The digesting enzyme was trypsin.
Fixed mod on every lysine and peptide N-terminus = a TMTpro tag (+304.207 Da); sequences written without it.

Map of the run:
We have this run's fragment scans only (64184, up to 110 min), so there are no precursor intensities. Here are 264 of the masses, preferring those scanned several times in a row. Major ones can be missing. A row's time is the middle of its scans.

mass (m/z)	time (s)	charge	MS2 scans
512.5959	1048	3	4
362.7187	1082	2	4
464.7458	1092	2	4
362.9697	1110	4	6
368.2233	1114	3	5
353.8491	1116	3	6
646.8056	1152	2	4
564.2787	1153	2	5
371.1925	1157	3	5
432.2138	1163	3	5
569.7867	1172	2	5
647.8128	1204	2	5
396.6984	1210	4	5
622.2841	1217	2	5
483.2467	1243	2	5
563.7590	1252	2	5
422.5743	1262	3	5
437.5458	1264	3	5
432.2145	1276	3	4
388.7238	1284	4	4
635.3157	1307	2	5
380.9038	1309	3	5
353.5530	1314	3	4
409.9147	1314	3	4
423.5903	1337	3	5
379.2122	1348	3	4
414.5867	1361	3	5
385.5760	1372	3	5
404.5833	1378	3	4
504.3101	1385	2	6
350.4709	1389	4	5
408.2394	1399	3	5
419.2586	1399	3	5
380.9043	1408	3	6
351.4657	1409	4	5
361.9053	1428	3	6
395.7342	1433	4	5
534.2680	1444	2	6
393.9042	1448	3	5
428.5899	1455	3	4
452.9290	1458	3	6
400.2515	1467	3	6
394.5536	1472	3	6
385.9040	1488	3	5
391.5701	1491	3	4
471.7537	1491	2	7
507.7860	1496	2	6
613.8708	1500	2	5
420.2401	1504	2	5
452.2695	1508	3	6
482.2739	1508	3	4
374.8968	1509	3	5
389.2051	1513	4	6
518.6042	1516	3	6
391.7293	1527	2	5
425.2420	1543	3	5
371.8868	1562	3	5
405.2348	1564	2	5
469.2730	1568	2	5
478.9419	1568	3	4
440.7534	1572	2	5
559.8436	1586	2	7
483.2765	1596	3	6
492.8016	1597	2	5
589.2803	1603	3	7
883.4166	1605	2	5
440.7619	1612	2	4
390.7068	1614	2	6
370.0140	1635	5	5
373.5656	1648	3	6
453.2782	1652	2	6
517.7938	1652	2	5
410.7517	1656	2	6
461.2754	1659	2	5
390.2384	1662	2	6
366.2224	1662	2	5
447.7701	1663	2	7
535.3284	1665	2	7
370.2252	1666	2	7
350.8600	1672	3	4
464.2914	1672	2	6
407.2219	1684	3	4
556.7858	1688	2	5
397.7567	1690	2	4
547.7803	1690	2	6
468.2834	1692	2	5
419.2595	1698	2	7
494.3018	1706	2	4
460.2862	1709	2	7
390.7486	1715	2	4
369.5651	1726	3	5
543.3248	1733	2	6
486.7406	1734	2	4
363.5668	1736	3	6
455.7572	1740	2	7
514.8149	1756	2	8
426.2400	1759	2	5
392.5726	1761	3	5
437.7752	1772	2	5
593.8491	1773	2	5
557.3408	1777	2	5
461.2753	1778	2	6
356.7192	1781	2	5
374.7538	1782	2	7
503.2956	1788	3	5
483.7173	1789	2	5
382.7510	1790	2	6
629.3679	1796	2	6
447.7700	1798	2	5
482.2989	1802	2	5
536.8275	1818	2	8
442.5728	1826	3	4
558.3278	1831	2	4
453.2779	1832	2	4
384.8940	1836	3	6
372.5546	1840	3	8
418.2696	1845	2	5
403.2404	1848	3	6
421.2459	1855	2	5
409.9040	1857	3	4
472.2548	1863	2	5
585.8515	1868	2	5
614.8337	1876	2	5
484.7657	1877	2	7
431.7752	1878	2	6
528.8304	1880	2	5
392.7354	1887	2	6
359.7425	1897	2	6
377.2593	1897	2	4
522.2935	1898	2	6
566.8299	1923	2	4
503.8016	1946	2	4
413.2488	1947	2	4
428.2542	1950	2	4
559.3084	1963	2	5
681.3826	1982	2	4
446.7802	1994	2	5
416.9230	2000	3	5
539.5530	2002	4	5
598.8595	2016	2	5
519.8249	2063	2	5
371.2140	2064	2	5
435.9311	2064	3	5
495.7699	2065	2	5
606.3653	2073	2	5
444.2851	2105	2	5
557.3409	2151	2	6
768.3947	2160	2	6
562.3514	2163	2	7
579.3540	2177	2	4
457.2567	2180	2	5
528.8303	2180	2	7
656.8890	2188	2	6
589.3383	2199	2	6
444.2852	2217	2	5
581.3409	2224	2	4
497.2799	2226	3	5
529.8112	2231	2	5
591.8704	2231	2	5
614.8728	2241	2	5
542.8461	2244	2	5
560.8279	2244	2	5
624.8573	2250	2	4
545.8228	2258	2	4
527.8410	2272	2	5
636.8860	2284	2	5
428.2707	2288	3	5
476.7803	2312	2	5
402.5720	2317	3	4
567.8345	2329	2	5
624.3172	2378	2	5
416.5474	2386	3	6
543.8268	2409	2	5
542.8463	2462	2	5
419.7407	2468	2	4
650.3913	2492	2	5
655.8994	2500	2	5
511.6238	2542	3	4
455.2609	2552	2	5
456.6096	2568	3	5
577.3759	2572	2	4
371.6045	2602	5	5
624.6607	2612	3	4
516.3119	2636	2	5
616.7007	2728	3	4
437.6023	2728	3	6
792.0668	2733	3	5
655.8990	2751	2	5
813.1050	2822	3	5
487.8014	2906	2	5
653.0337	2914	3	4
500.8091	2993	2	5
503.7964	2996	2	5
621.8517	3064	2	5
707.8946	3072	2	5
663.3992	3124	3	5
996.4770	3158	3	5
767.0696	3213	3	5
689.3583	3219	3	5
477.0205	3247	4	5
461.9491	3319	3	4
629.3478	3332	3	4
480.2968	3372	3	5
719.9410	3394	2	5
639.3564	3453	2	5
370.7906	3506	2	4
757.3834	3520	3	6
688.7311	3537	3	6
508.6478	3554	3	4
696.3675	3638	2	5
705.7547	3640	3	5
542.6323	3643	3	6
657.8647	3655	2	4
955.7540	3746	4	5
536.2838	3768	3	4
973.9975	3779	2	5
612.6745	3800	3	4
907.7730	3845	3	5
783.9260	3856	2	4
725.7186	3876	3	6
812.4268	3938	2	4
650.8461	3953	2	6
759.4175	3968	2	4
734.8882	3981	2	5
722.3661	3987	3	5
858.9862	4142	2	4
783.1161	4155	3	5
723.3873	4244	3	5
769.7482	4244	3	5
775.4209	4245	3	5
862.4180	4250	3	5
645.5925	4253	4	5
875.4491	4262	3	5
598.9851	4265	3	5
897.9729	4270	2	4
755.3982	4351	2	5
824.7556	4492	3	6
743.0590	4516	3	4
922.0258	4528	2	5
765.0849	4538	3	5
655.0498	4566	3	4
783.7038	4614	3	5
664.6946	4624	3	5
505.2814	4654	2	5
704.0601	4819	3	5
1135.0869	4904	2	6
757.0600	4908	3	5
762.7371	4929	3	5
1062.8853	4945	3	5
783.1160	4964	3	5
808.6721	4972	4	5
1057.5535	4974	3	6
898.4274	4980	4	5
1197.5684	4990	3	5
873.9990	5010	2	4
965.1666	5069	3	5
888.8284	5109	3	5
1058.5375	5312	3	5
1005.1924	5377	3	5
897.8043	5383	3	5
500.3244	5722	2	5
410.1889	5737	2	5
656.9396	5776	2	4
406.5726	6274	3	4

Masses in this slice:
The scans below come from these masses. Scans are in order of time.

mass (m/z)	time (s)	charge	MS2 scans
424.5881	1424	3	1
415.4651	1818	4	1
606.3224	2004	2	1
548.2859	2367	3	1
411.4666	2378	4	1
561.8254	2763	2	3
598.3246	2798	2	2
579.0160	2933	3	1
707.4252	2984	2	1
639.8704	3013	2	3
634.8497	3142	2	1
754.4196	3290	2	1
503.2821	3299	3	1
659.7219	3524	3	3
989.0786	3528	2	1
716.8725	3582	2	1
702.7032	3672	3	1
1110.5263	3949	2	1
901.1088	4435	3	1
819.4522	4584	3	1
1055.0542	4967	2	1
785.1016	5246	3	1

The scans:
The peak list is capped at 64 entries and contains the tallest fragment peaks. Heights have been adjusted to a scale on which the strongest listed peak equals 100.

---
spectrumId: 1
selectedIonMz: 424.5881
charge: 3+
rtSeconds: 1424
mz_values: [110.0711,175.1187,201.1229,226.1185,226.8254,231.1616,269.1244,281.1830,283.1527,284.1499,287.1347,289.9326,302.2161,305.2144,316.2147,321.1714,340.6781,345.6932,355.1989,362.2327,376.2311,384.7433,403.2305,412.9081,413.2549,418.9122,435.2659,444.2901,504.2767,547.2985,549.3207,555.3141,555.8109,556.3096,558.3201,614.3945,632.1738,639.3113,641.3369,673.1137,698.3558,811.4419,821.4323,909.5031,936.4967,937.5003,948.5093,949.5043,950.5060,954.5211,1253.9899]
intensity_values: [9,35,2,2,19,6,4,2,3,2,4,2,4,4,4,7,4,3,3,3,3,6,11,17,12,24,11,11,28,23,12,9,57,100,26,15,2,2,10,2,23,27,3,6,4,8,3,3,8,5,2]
Peptide: RIGHTVER (confident)
Peak labels: [(110.0711, "immonium H"), (175.1187, "y1"), (231.1616, "b1^2"), (287.1347, "y2-NH3"), (305.2144, "cleaved tag"), (316.2147, "b3^2"), (321.1714, "y5^2"), (340.6781, "y6-H2O^2"), (376.2311, "b4-NH3^2"), (384.7433, "b4^2"), (403.2305, "y3"), (418.9122, "p-NH3^3"), (435.2659, "b5^2"), (504.2767, "y4"), (549.3207, "b7^2"), (614.3945, "b3-NH3"), (641.3369, "y5"), (698.3558, "y6"), (811.4419, "y7")]

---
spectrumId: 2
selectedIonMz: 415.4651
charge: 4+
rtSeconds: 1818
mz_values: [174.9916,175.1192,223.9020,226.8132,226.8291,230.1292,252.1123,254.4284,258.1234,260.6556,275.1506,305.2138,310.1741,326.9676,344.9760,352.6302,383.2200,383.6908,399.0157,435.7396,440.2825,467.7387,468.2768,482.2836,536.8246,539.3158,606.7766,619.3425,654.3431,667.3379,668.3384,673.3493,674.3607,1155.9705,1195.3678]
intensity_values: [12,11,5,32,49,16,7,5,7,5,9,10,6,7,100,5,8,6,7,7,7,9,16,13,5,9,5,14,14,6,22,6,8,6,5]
Peptide: YADAPAM(ox)HVAHR (confident)
Peak labels: [(175.1192, "y1"), (305.2138, "cleaved tag"), (310.1741, "y5^2"), (383.2200, "y3"), (383.6908, "y6^2"), (435.7396, "y8-CH4SO^2"), (440.2825, "a1"), (467.7387, "y8^2"), (468.2768, "b1"), (482.2836, "y4"), (539.3158, "b2"), (619.3425, "y5"), (654.3431, "b3")]

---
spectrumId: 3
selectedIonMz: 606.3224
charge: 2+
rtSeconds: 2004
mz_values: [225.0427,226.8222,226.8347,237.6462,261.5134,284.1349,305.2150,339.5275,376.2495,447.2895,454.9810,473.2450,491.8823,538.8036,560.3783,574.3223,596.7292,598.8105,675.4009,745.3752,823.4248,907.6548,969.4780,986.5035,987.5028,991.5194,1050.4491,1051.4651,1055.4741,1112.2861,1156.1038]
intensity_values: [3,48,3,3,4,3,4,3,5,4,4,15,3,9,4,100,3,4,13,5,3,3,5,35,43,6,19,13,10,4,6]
Peptide: AALDNM(ox)TR (fairly confident)
Peak labels: [(305.2150, "cleaved tag"), (376.2495, "b1"), (447.2895, "b2"), (473.2450, "y4-CH4SO"), (560.3783, "b3"), (574.3223, "p-CH4SO^2"), (675.4009, "b4")]

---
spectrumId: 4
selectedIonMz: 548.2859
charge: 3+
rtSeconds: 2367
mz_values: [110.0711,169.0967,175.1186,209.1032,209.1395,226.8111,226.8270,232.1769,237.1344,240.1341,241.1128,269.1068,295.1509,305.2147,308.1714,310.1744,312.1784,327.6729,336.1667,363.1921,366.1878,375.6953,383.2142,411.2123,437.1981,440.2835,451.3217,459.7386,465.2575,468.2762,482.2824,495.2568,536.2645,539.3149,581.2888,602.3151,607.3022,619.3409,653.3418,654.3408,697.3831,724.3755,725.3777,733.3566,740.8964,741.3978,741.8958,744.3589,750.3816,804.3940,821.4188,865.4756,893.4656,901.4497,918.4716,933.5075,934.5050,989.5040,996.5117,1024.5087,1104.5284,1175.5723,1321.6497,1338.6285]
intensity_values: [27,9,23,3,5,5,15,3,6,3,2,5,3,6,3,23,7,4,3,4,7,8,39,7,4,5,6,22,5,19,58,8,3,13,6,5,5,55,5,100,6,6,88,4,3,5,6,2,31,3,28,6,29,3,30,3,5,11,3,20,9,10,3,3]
Against scan 2, the neutral mass is about 16.00 Da lighter. Shared peaks include that scan's b1, b2, b3, y1, y3, y4, y5 and y5^2. Moved by the same mass, divided by the ion's charge: scan 2's y6^2 to 375.6953, y8^2 to 459.7386.
Peptide: YADAPAMHVAHR (confident)
Peak labels: [(110.0711, "immonium H"), (169.0967, "int AP"), (175.1186, "y1"), (209.1032, "int AH"), (209.1395, "int HV-CO"), (237.1344, "int HV"), (240.1341, "int APA"), (241.1128, "int MH-CO"), (269.1068, "int MH"), (295.1509, "y2-NH3"), (305.2147, "cleaved tag"), (308.1714, "int HVA"), (310.1744, "y5^2"), (312.1784, "y2"), (366.1878, "y3-NH3"), (375.6953, "y6^2"), (383.2142, "y3"), (411.2123, "y7^2"), (437.1981, "int PAMH"), (440.2835, "a1"), (459.7386, "y8^2"), (465.2575, "y4-NH3"), (468.2762, "b1"), (482.2824, "y4"), (495.2568, "y9^2"), (536.2645, "int PAMHV"), (539.3149, "b2"), (581.2888, "b8^2"), (602.3151, "y5-NH3"), (607.3022, "int PAMHVA"), (619.3409, "y5"), (654.3408, "b3"), (697.3831, "a4"), (725.3777, "b4"), (733.3566, "y6-NH3"), (750.3816, "y6"), (804.3940, "y7-NH3"), (821.4188, "y7"), (865.4756, "a6"), (893.4656, "b6"), (901.4497, "y8-NH3"), (918.4716, "y8"), (989.5040, "y9"), (996.5117, "a7"), (1024.5087, "b7"), (1104.5284, "y10"), (1175.5723, "y11")]

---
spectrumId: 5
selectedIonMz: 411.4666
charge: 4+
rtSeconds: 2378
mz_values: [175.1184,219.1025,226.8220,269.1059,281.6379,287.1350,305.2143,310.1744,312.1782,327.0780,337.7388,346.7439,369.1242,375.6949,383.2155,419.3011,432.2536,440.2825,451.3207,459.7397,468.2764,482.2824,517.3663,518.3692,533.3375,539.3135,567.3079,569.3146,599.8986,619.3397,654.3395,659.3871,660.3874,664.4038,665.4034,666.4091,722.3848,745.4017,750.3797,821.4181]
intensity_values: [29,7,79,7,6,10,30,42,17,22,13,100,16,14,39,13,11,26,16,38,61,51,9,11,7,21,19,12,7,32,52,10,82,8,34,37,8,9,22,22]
Same neutral mass as scan 4, in a different charge state and at about the same time. Recurring here: scan 4's y3, y4, y5, y5^2, y6, y6^2, y7 and y8^2.
Peptide: YADAPAMHVAHR (confident)
Peak labels: [(175.1184, "y1"), (269.1059, "int MH"), (305.2143, "cleaved tag"), (310.1744, "y5^2"), (312.1782, "y2"), (375.6949, "y6^2"), (383.2155, "y3"), (440.2825, "a1"), (459.7397, "y8^2"), (468.2764, "b1"), (482.2824, "y4"), (539.3135, "b2"), (619.3397, "y5"), (654.3395, "b3"), (750.3797, "y6"), (821.4181, "y7")]

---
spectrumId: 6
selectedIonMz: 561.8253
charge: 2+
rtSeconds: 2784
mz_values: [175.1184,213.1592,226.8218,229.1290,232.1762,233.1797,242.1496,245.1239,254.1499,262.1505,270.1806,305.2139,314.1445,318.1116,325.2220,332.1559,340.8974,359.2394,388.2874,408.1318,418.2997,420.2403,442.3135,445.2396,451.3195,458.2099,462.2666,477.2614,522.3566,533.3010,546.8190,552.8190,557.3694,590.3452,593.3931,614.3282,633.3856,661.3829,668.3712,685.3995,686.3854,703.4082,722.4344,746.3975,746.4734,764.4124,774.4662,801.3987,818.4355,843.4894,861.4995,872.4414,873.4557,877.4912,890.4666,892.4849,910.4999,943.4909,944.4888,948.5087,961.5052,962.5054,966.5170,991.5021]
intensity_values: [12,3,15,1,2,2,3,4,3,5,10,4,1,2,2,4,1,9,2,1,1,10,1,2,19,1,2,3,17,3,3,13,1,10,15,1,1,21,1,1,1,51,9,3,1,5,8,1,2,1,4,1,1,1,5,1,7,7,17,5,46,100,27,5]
Peptide: DGLALSSR (confident)
Peak labels: [(175.1184, "y1"), (242.1496, "int GLA"), (245.1239, "y2-NH3"), (262.1505, "y2"), (305.2139, "cleaved tag"), (332.1559, "y3-NH3"), (420.2403, "b1"), (445.2396, "y4-NH3"), (462.2666, "y4"), (477.2614, "b2"), (533.3010, "y5"), (552.8190, "p-H2O^2"), (590.3452, "b3"), (633.3856, "a4"), (661.3829, "b4"), (685.3995, "y7-H2O"), (686.3854, "y7-NH3"), (703.4082, "y7"), (746.4734, "a5"), (774.4662, "b5"), (843.4894, "b6-H2O"), (861.4995, "b6")]

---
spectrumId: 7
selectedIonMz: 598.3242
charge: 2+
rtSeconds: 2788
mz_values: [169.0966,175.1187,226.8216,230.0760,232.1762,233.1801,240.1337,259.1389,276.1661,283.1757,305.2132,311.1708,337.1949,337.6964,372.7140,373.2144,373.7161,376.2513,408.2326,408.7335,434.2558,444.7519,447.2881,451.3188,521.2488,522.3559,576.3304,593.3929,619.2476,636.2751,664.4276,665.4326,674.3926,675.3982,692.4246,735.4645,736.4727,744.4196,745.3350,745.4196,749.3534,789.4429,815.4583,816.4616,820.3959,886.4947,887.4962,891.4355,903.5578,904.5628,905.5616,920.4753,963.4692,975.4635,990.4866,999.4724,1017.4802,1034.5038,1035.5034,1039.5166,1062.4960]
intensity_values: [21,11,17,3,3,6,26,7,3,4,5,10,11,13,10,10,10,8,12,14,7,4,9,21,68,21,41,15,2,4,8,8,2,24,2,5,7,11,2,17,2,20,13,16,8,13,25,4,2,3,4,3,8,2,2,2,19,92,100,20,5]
Relative to scan 3, the neutral mass is about 16.00 Da lighter. Shared peaks include that scan's b1, b2 and b4.
Peptide: AALDNMTR (confident)
Peak labels: [(175.1187, "y1"), (259.1389, "y2-NH3"), (276.1661, "y2"), (305.2132, "cleaved tag"), (376.2513, "b1"), (447.2881, "b2"), (521.2488, "y4"), (619.2476, "y5-NH3"), (636.2751, "y5"), (675.3982, "b4"), (749.3534, "y6"), (789.4429, "b5"), (820.3959, "y7"), (920.4753, "b6")]

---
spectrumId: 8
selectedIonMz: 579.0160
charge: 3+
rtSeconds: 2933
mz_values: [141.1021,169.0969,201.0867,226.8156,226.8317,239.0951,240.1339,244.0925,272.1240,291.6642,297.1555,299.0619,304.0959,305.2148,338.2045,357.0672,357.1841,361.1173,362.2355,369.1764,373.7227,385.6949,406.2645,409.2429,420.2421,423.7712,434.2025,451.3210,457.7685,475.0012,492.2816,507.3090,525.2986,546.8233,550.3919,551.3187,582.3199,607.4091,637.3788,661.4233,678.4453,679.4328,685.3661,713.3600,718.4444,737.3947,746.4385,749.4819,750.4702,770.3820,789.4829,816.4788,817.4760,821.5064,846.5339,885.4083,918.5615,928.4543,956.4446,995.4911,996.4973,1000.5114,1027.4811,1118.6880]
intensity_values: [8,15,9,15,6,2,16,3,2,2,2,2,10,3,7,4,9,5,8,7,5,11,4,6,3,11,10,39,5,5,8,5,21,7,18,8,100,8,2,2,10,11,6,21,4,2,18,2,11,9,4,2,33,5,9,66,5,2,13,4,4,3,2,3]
Peptide: TTAPAAPAAEVK (fairly confident)
Peak labels: [(240.1339, "int APA"), (272.1240, "int AAE"), (305.2148, "cleaved tag"), (369.1764, "int PAAE"), (406.2645, "b1"), (451.3210, "y1"), (507.3090, "b2"), (550.3919, "y2"), (661.4233, "y3-H2O"), (679.4328, "y3"), (718.4444, "a5"), (746.4385, "b5"), (750.4702, "y4"), (789.4829, "a6"), (817.4760, "b6"), (821.5064, "y5"), (918.5615, "y6")]

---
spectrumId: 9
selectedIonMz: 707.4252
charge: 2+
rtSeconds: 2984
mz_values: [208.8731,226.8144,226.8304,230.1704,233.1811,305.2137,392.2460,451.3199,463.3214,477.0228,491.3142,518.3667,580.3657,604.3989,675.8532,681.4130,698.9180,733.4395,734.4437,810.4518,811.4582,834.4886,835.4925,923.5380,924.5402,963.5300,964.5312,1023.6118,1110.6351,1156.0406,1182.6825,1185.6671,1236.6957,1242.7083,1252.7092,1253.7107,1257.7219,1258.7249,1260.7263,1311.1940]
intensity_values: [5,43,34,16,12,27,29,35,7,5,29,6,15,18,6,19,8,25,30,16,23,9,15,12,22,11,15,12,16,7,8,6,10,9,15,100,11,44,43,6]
Peptide: SVIETEK (confident)
Peak labels: [(305.2137, "cleaved tag"), (392.2460, "b1"), (451.3199, "y1"), (463.3214, "a2"), (491.3142, "b2"), (580.3657, "y2"), (604.3989, "b3"), (681.4130, "y3"), (698.9180, "p-NH3^2"), (733.4395, "b4"), (810.4518, "y4"), (834.4886, "b5"), (923.5380, "y5"), (963.5300, "b6")]

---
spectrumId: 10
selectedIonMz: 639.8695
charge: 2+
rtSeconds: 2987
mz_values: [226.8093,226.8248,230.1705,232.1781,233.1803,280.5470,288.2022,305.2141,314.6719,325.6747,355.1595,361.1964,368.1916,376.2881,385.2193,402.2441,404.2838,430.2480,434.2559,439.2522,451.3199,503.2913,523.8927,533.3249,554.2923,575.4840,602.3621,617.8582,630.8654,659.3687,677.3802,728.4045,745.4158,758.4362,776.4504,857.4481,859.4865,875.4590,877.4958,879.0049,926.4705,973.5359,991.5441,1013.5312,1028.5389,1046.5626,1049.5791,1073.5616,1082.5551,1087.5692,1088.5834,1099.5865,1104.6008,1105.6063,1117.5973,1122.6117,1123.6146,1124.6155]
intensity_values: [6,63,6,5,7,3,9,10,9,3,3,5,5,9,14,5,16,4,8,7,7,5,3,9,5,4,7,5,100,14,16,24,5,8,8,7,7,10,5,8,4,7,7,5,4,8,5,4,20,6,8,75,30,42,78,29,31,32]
Peptide: VSASLDGGLR (doubtful)
Peak labels: [(288.2022, "y2"), (305.2141, "cleaved tag"), (376.2881, "a1"), (385.2193, "y4-NH3"), (402.2441, "y4"), (404.2838, "b1"), (630.8654, "p-H2O^2"), (857.4481, "y9-H2O"), (859.4865, "b6-H2O"), (875.4590, "y9"), (877.4958, "b6"), (973.5359, "b8-H2O"), (991.5441, "b8"), (1104.6008, "b9")]

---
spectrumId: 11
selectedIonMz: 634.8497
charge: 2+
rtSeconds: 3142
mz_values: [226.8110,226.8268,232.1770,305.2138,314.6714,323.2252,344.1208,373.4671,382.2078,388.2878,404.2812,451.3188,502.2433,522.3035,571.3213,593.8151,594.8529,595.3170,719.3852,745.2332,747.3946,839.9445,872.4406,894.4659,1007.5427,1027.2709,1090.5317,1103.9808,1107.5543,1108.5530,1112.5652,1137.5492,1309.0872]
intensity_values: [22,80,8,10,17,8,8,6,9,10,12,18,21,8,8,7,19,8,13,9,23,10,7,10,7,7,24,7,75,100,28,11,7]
Peptide: VNDNFISR (leaning)
Peak labels: [(305.2138, "cleaved tag"), (404.2812, "b1"), (522.3035, "y4"), (747.3946, "b4"), (894.4659, "b5"), (1007.5427, "b6")]

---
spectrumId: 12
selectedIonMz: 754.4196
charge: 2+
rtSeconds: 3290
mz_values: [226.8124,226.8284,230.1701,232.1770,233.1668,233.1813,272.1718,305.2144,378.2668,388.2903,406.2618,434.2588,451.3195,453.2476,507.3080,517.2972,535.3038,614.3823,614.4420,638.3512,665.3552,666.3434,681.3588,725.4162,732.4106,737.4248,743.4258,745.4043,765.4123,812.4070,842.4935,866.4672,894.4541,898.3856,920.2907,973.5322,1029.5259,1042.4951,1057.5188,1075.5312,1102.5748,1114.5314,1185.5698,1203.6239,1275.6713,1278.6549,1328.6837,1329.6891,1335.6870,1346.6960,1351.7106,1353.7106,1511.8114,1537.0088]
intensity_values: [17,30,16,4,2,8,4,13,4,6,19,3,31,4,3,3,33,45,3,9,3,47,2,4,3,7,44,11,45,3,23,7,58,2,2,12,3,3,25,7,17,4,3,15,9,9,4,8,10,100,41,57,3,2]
Peptide: TEMVEYK (confident)
Peak labels: [(305.2144, "cleaved tag"), (378.2668, "a1"), (406.2618, "b1"), (451.3195, "y1"), (507.3080, "a2"), (517.2972, "b2-H2O"), (535.3038, "b2"), (614.3823, "y2"), (638.3512, "a3"), (666.3434, "b3"), (725.4162, "y3-H2O"), (743.4258, "y3"), (765.4123, "b4"), (842.4935, "y4"), (894.4541, "b5"), (973.5322, "y5"), (1029.5259, "a6"), (1057.5188, "b6"), (1102.5748, "y6")]

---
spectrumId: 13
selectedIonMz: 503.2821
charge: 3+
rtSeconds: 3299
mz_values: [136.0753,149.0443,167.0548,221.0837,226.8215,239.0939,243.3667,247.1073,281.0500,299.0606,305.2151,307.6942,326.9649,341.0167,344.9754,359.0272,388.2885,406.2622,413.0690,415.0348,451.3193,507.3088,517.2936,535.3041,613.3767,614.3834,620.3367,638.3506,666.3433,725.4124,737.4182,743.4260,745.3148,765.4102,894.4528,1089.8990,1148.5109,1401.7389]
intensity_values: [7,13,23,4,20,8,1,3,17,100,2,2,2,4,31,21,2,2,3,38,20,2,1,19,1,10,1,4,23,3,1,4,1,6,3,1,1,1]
Same neutral mass as scan 12, at another charge and at about the same time. The peaks in common include scan 12's b1, b2, b3, b4, b5, y1, y2 and y3.
Peptide: TEMVEYK (confident)
Peak labels: [(136.0753, "immonium Y"), (305.2151, "cleaved tag"), (307.6942, "y2^2"), (406.2622, "b1"), (451.3193, "y1"), (507.3088, "a2"), (517.2936, "b2-H2O"), (535.3041, "b2"), (614.3834, "y2"), (638.3506, "a3"), (666.3433, "b3"), (725.4124, "y3-H2O"), (737.4182, "a4"), (743.4260, "y3"), (765.4102, "b4"), (894.4528, "b5")]

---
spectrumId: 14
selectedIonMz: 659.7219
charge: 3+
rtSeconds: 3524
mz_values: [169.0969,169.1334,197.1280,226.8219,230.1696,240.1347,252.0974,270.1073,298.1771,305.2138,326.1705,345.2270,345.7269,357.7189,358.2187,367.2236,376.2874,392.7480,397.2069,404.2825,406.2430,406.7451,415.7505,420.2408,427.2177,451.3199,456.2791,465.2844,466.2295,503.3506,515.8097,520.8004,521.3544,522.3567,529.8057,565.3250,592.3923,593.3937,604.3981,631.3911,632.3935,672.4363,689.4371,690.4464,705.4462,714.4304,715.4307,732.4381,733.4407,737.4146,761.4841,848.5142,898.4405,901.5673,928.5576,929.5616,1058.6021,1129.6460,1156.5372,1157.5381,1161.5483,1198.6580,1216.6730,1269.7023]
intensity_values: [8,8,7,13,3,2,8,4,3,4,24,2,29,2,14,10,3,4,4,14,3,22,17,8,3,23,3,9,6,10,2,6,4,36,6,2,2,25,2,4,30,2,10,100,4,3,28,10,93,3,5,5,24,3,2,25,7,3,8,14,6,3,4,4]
Peptide: VVETPVEASAPAAK (confident)
Peak labels: [(169.0969, "int AP"), (169.1334, "int PV-CO"), (197.1280, "int PV"), (240.1347, "int APA"), (298.1771, "int TPV"), (305.2138, "cleaved tag"), (326.1705, "int PVE"), (345.7269, "y4^2"), (376.2874, "a1"), (397.2069, "int PVEA"), (404.2825, "b1"), (427.2177, "int VETP"), (451.3199, "y1"), (503.3506, "b2"), (522.3567, "y2"), (565.3250, "y9-H2O^2"), (593.3937, "y3"), (604.3981, "a3"), (632.3935, "b3"), (672.4363, "y4-H2O"), (690.4464, "y4"), (705.4462, "a4"), (715.4307, "b4-H2O"), (733.4407, "b4"), (761.4841, "y5"), (848.5142, "y6"), (901.5673, "a6"), (929.5616, "b6"), (1058.6021, "b7"), (1129.6460, "b8"), (1198.6580, "b9-H2O"), (1216.6730, "b9"), (1269.7023, "b10-H2O")]

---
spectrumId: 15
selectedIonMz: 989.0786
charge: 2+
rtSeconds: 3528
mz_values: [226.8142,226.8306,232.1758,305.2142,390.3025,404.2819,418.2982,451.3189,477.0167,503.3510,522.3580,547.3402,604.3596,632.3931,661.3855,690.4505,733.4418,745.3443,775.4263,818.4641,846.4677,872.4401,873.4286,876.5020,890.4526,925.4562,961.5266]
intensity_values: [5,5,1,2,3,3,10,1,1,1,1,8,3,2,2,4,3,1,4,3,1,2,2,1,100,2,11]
Same neutral mass as scan 14, at another charge and at about the same time. Recurring here: that scan's b1, b2, b3, b4, y1, y2 and y4.
Peptide: VVETPVEASAPAAK (fairly confident)
Peak labels: [(305.2142, "cleaved tag"), (404.2819, "b1"), (451.3189, "y1"), (503.3510, "b2"), (522.3580, "y2"), (632.3931, "b3"), (690.4505, "y4"), (733.4418, "b4")]

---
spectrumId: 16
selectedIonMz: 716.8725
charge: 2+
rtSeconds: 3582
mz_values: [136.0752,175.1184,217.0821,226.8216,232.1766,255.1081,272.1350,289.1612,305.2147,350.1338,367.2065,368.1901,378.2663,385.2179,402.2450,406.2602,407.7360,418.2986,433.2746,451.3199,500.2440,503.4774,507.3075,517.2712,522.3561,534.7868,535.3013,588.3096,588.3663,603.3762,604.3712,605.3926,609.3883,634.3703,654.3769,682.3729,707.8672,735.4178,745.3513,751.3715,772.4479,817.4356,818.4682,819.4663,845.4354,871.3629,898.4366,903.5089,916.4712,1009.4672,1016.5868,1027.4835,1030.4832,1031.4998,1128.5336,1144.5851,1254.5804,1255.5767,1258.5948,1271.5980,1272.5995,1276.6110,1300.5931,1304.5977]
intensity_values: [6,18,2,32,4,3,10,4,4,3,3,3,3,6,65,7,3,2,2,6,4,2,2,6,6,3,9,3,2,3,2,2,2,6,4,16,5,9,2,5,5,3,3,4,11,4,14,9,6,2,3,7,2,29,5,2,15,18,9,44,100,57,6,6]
Peptide: TEFYADLNR (confident)
Peak labels: [(136.0752, "immonium Y"), (175.1184, "y1"), (272.1350, "y2-NH3"), (289.1612, "y2"), (305.2147, "cleaved tag"), (350.1338, "int YAD"), (378.2663, "a1"), (385.2179, "y3-NH3"), (402.2450, "y3"), (406.2602, "b1"), (500.2440, "y4-NH3"), (507.3075, "a2"), (517.2712, "y4"), (535.3013, "b2"), (588.3096, "y5"), (654.3769, "a3"), (682.3729, "b3"), (707.8672, "p-H2O^2"), (751.3715, "y6"), (817.4356, "a4"), (845.4354, "b4"), (898.4366, "y7"), (916.4712, "b5"), (1009.4672, "y8-H2O"), (1027.4835, "y8"), (1031.4998, "b6"), (1144.5851, "b7")]

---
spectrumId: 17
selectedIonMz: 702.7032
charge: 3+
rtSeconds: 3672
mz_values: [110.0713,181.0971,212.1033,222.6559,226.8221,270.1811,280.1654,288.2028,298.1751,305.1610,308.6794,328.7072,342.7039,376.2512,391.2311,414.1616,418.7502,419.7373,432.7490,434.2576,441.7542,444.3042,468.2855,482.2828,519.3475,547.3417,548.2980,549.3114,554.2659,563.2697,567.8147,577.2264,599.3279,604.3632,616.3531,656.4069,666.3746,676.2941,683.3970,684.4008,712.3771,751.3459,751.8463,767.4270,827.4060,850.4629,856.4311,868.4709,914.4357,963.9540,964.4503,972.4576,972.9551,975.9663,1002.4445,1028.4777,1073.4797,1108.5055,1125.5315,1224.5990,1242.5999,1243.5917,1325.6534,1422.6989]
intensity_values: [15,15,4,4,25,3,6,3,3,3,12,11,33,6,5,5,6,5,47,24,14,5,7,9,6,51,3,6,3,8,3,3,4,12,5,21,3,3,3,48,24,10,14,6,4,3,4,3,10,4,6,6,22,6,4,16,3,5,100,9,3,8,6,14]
Peptide: ELHPTVPNSDYVQFR (confident)
Peak labels: [(110.0713, "immonium H"), (212.1033, "int PN"), (280.1654, "int PTV-H2O"), (298.1751, "int PTV"), (305.1610, "y2-NH3"), (342.7039, "b3^2"), (391.2311, "b4^2"), (414.1616, "int PNSD"), (432.7490, "b5-H2O^2"), (434.2576, "b1"), (441.7542, "b5^2"), (482.2828, "b6-H2O^2"), (519.3475, "a2"), (547.3417, "b2"), (549.3114, "y4"), (554.2659, "y9-H2O^2"), (563.2697, "y9^2"), (577.2264, "int PNSDY"), (656.4069, "a3"), (676.2941, "int PNSDYV"), (684.4008, "b3"), (712.3771, "y5"), (827.4060, "y6"), (914.4357, "y7"), (1028.4777, "y8"), (1108.5055, "y9-NH3"), (1125.5315, "y9"), (1224.5990, "y10"), (1325.6534, "y11"), (1422.6989, "y12")]

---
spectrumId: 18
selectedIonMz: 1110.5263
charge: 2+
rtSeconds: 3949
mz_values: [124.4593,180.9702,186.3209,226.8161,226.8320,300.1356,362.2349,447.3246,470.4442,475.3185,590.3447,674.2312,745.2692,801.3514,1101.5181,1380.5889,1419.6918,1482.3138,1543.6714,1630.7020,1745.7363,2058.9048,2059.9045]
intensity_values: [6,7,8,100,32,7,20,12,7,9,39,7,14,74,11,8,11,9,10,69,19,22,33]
Peptide: GIN(deam)SYYLTSDGSTMSYR (fairly confident)
Peak labels: [(362.2349, "b1"), (447.3246, "a2"), (475.3185, "b2"), (590.3447, "b3"), (801.3514, "y7"), (1101.5181, "p-H2O^2"), (1419.6918, "b10"), (1543.6714, "y13"), (1630.7020, "y14"), (1745.7363, "y15")]

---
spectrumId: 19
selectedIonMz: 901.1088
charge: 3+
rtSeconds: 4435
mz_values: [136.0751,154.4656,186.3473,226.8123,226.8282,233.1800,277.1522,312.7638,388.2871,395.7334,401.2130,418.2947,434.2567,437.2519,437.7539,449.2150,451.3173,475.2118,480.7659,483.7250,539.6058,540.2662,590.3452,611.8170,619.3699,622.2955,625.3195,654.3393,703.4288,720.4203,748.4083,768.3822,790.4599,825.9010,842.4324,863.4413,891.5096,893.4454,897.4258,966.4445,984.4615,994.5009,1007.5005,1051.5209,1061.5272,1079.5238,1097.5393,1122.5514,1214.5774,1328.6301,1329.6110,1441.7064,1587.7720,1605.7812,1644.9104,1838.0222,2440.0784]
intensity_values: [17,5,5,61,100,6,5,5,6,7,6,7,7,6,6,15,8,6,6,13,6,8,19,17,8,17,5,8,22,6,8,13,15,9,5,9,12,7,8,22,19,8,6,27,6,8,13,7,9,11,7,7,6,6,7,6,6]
Peptide: EYGNESIYLNYGTGTLGGTMTR (confident)
Peak labels: [(136.0751, "immonium Y"), (434.2567, "b1"), (622.2955, "y6"), (654.3393, "b3"), (768.3822, "b4"), (893.4454, "y9"), (897.4258, "b5"), (966.4445, "b6-H2O"), (984.4615, "b6"), (994.5009, "y10"), (1051.5209, "y11"), (1079.5238, "b7-H2O"), (1097.5393, "b7"), (1214.5774, "y12"), (1328.6301, "y13"), (1441.7064, "y14")]

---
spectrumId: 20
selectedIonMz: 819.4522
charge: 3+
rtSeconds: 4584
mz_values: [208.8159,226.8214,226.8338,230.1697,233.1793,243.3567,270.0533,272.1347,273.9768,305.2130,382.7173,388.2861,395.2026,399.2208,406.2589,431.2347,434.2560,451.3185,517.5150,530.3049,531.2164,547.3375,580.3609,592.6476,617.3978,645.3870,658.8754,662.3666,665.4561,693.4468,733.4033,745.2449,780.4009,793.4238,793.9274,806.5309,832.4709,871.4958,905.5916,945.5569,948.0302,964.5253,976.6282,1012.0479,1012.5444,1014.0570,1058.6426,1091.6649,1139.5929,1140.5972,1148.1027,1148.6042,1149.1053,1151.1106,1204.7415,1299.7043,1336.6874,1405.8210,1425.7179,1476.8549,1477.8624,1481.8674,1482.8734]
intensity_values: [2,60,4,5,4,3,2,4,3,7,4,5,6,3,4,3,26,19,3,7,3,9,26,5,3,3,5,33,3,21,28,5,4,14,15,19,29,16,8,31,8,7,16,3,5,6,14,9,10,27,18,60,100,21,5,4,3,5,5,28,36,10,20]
Peptide: EEVAINSLRPGDVIEVAAGGR (fairly confident)
Peak labels: [(272.1347, "y3-NH3"), (305.2130, "cleaved tag"), (406.2589, "a1"), (431.2347, "y5"), (434.2560, "b1"), (530.3049, "y6"), (658.8754, "b9^2"), (662.3666, "b3"), (733.4033, "b4"), (793.4238, "b12^2"), (793.9274, "b12^2+i"), (871.4958, "y9"), (1012.0479, "y20^2"), (1012.5444, "y20^2+i"), (1140.5972, "y12")]
Likely also present: EIDAVLIEK, 2+, precursor 819.50. Ions: y1 451.3185, b2 547.3375, y2 580.3609, y3 693.4468, y4 806.5309, b5 832.4709, y5 905.5916, b6 945.5569, y6 976.6282, b7 1058.6426, y7 1091.6649, y8 1204.7415

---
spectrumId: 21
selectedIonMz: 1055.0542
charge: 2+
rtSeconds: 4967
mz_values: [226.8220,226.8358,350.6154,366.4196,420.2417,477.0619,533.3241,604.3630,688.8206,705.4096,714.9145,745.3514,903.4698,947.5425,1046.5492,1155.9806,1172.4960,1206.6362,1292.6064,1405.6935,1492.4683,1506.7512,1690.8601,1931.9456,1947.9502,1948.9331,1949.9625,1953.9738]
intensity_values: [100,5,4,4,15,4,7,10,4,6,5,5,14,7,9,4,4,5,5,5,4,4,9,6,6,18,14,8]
Peptide: DLATLEQMPVAENAFR (fairly confident)
Peak labels: [(420.2417, "b1"), (533.3241, "b2"), (604.3630, "b3"), (705.4096, "b4"), (903.4698, "y8"), (947.5425, "b6"), (1046.5492, "p-NH3^2"), (1206.6362, "b8")]

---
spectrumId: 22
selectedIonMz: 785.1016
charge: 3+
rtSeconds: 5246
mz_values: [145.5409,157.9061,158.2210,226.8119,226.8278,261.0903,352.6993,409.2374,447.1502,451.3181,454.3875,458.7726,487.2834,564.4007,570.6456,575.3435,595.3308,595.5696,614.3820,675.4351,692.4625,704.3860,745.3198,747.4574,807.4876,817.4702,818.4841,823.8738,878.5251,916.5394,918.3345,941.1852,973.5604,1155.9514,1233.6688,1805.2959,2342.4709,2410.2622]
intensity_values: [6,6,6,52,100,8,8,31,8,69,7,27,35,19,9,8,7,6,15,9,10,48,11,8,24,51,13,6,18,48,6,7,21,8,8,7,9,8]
Peptide: AAGAELVGMEDLAEQIK (confident)
Peak labels: [(451.3181, "y1"), (564.4007, "y2"), (575.3435, "b4"), (675.4351, "y3-NH3"), (692.4625, "y3"), (704.3860, "b5"), (817.4702, "b6"), (916.5394, "b7"), (973.5604, "b8")]

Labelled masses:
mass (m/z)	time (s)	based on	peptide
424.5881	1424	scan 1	RIGHTVER
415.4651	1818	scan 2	YADAPAM(ox)HVAHR
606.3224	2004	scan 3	AALDNM(ox)TR
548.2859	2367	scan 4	YADAPAMHVAHR
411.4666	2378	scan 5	YADAPAMHVAHR
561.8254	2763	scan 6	DGLALSSR
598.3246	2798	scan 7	AALDNMTR
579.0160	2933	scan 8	TTAPAAPAAEVK
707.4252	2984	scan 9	SVIETEK
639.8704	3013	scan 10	VSASLDGGLR (only a guess)
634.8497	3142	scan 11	VNDNFISR (uncertain)
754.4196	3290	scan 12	TEMVEYK
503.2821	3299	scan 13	TEMVEYK
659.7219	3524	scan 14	VVETPVEASAPAAK
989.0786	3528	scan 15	VVETPVEASAPAAK
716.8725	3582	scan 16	TEFYADLNR
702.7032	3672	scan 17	ELHPTVPNSDYVQFR
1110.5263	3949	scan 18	GIN(deam)SYYLTSDGSTMSYR
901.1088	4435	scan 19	EYGNESIYLNYGTGTLGGTMTR
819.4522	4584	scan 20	EEVAINSLRPGDVIEVAAGGR
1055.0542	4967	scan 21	DLATLEQMPVAENAFR
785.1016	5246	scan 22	AAGAELVGMEDLAEQIK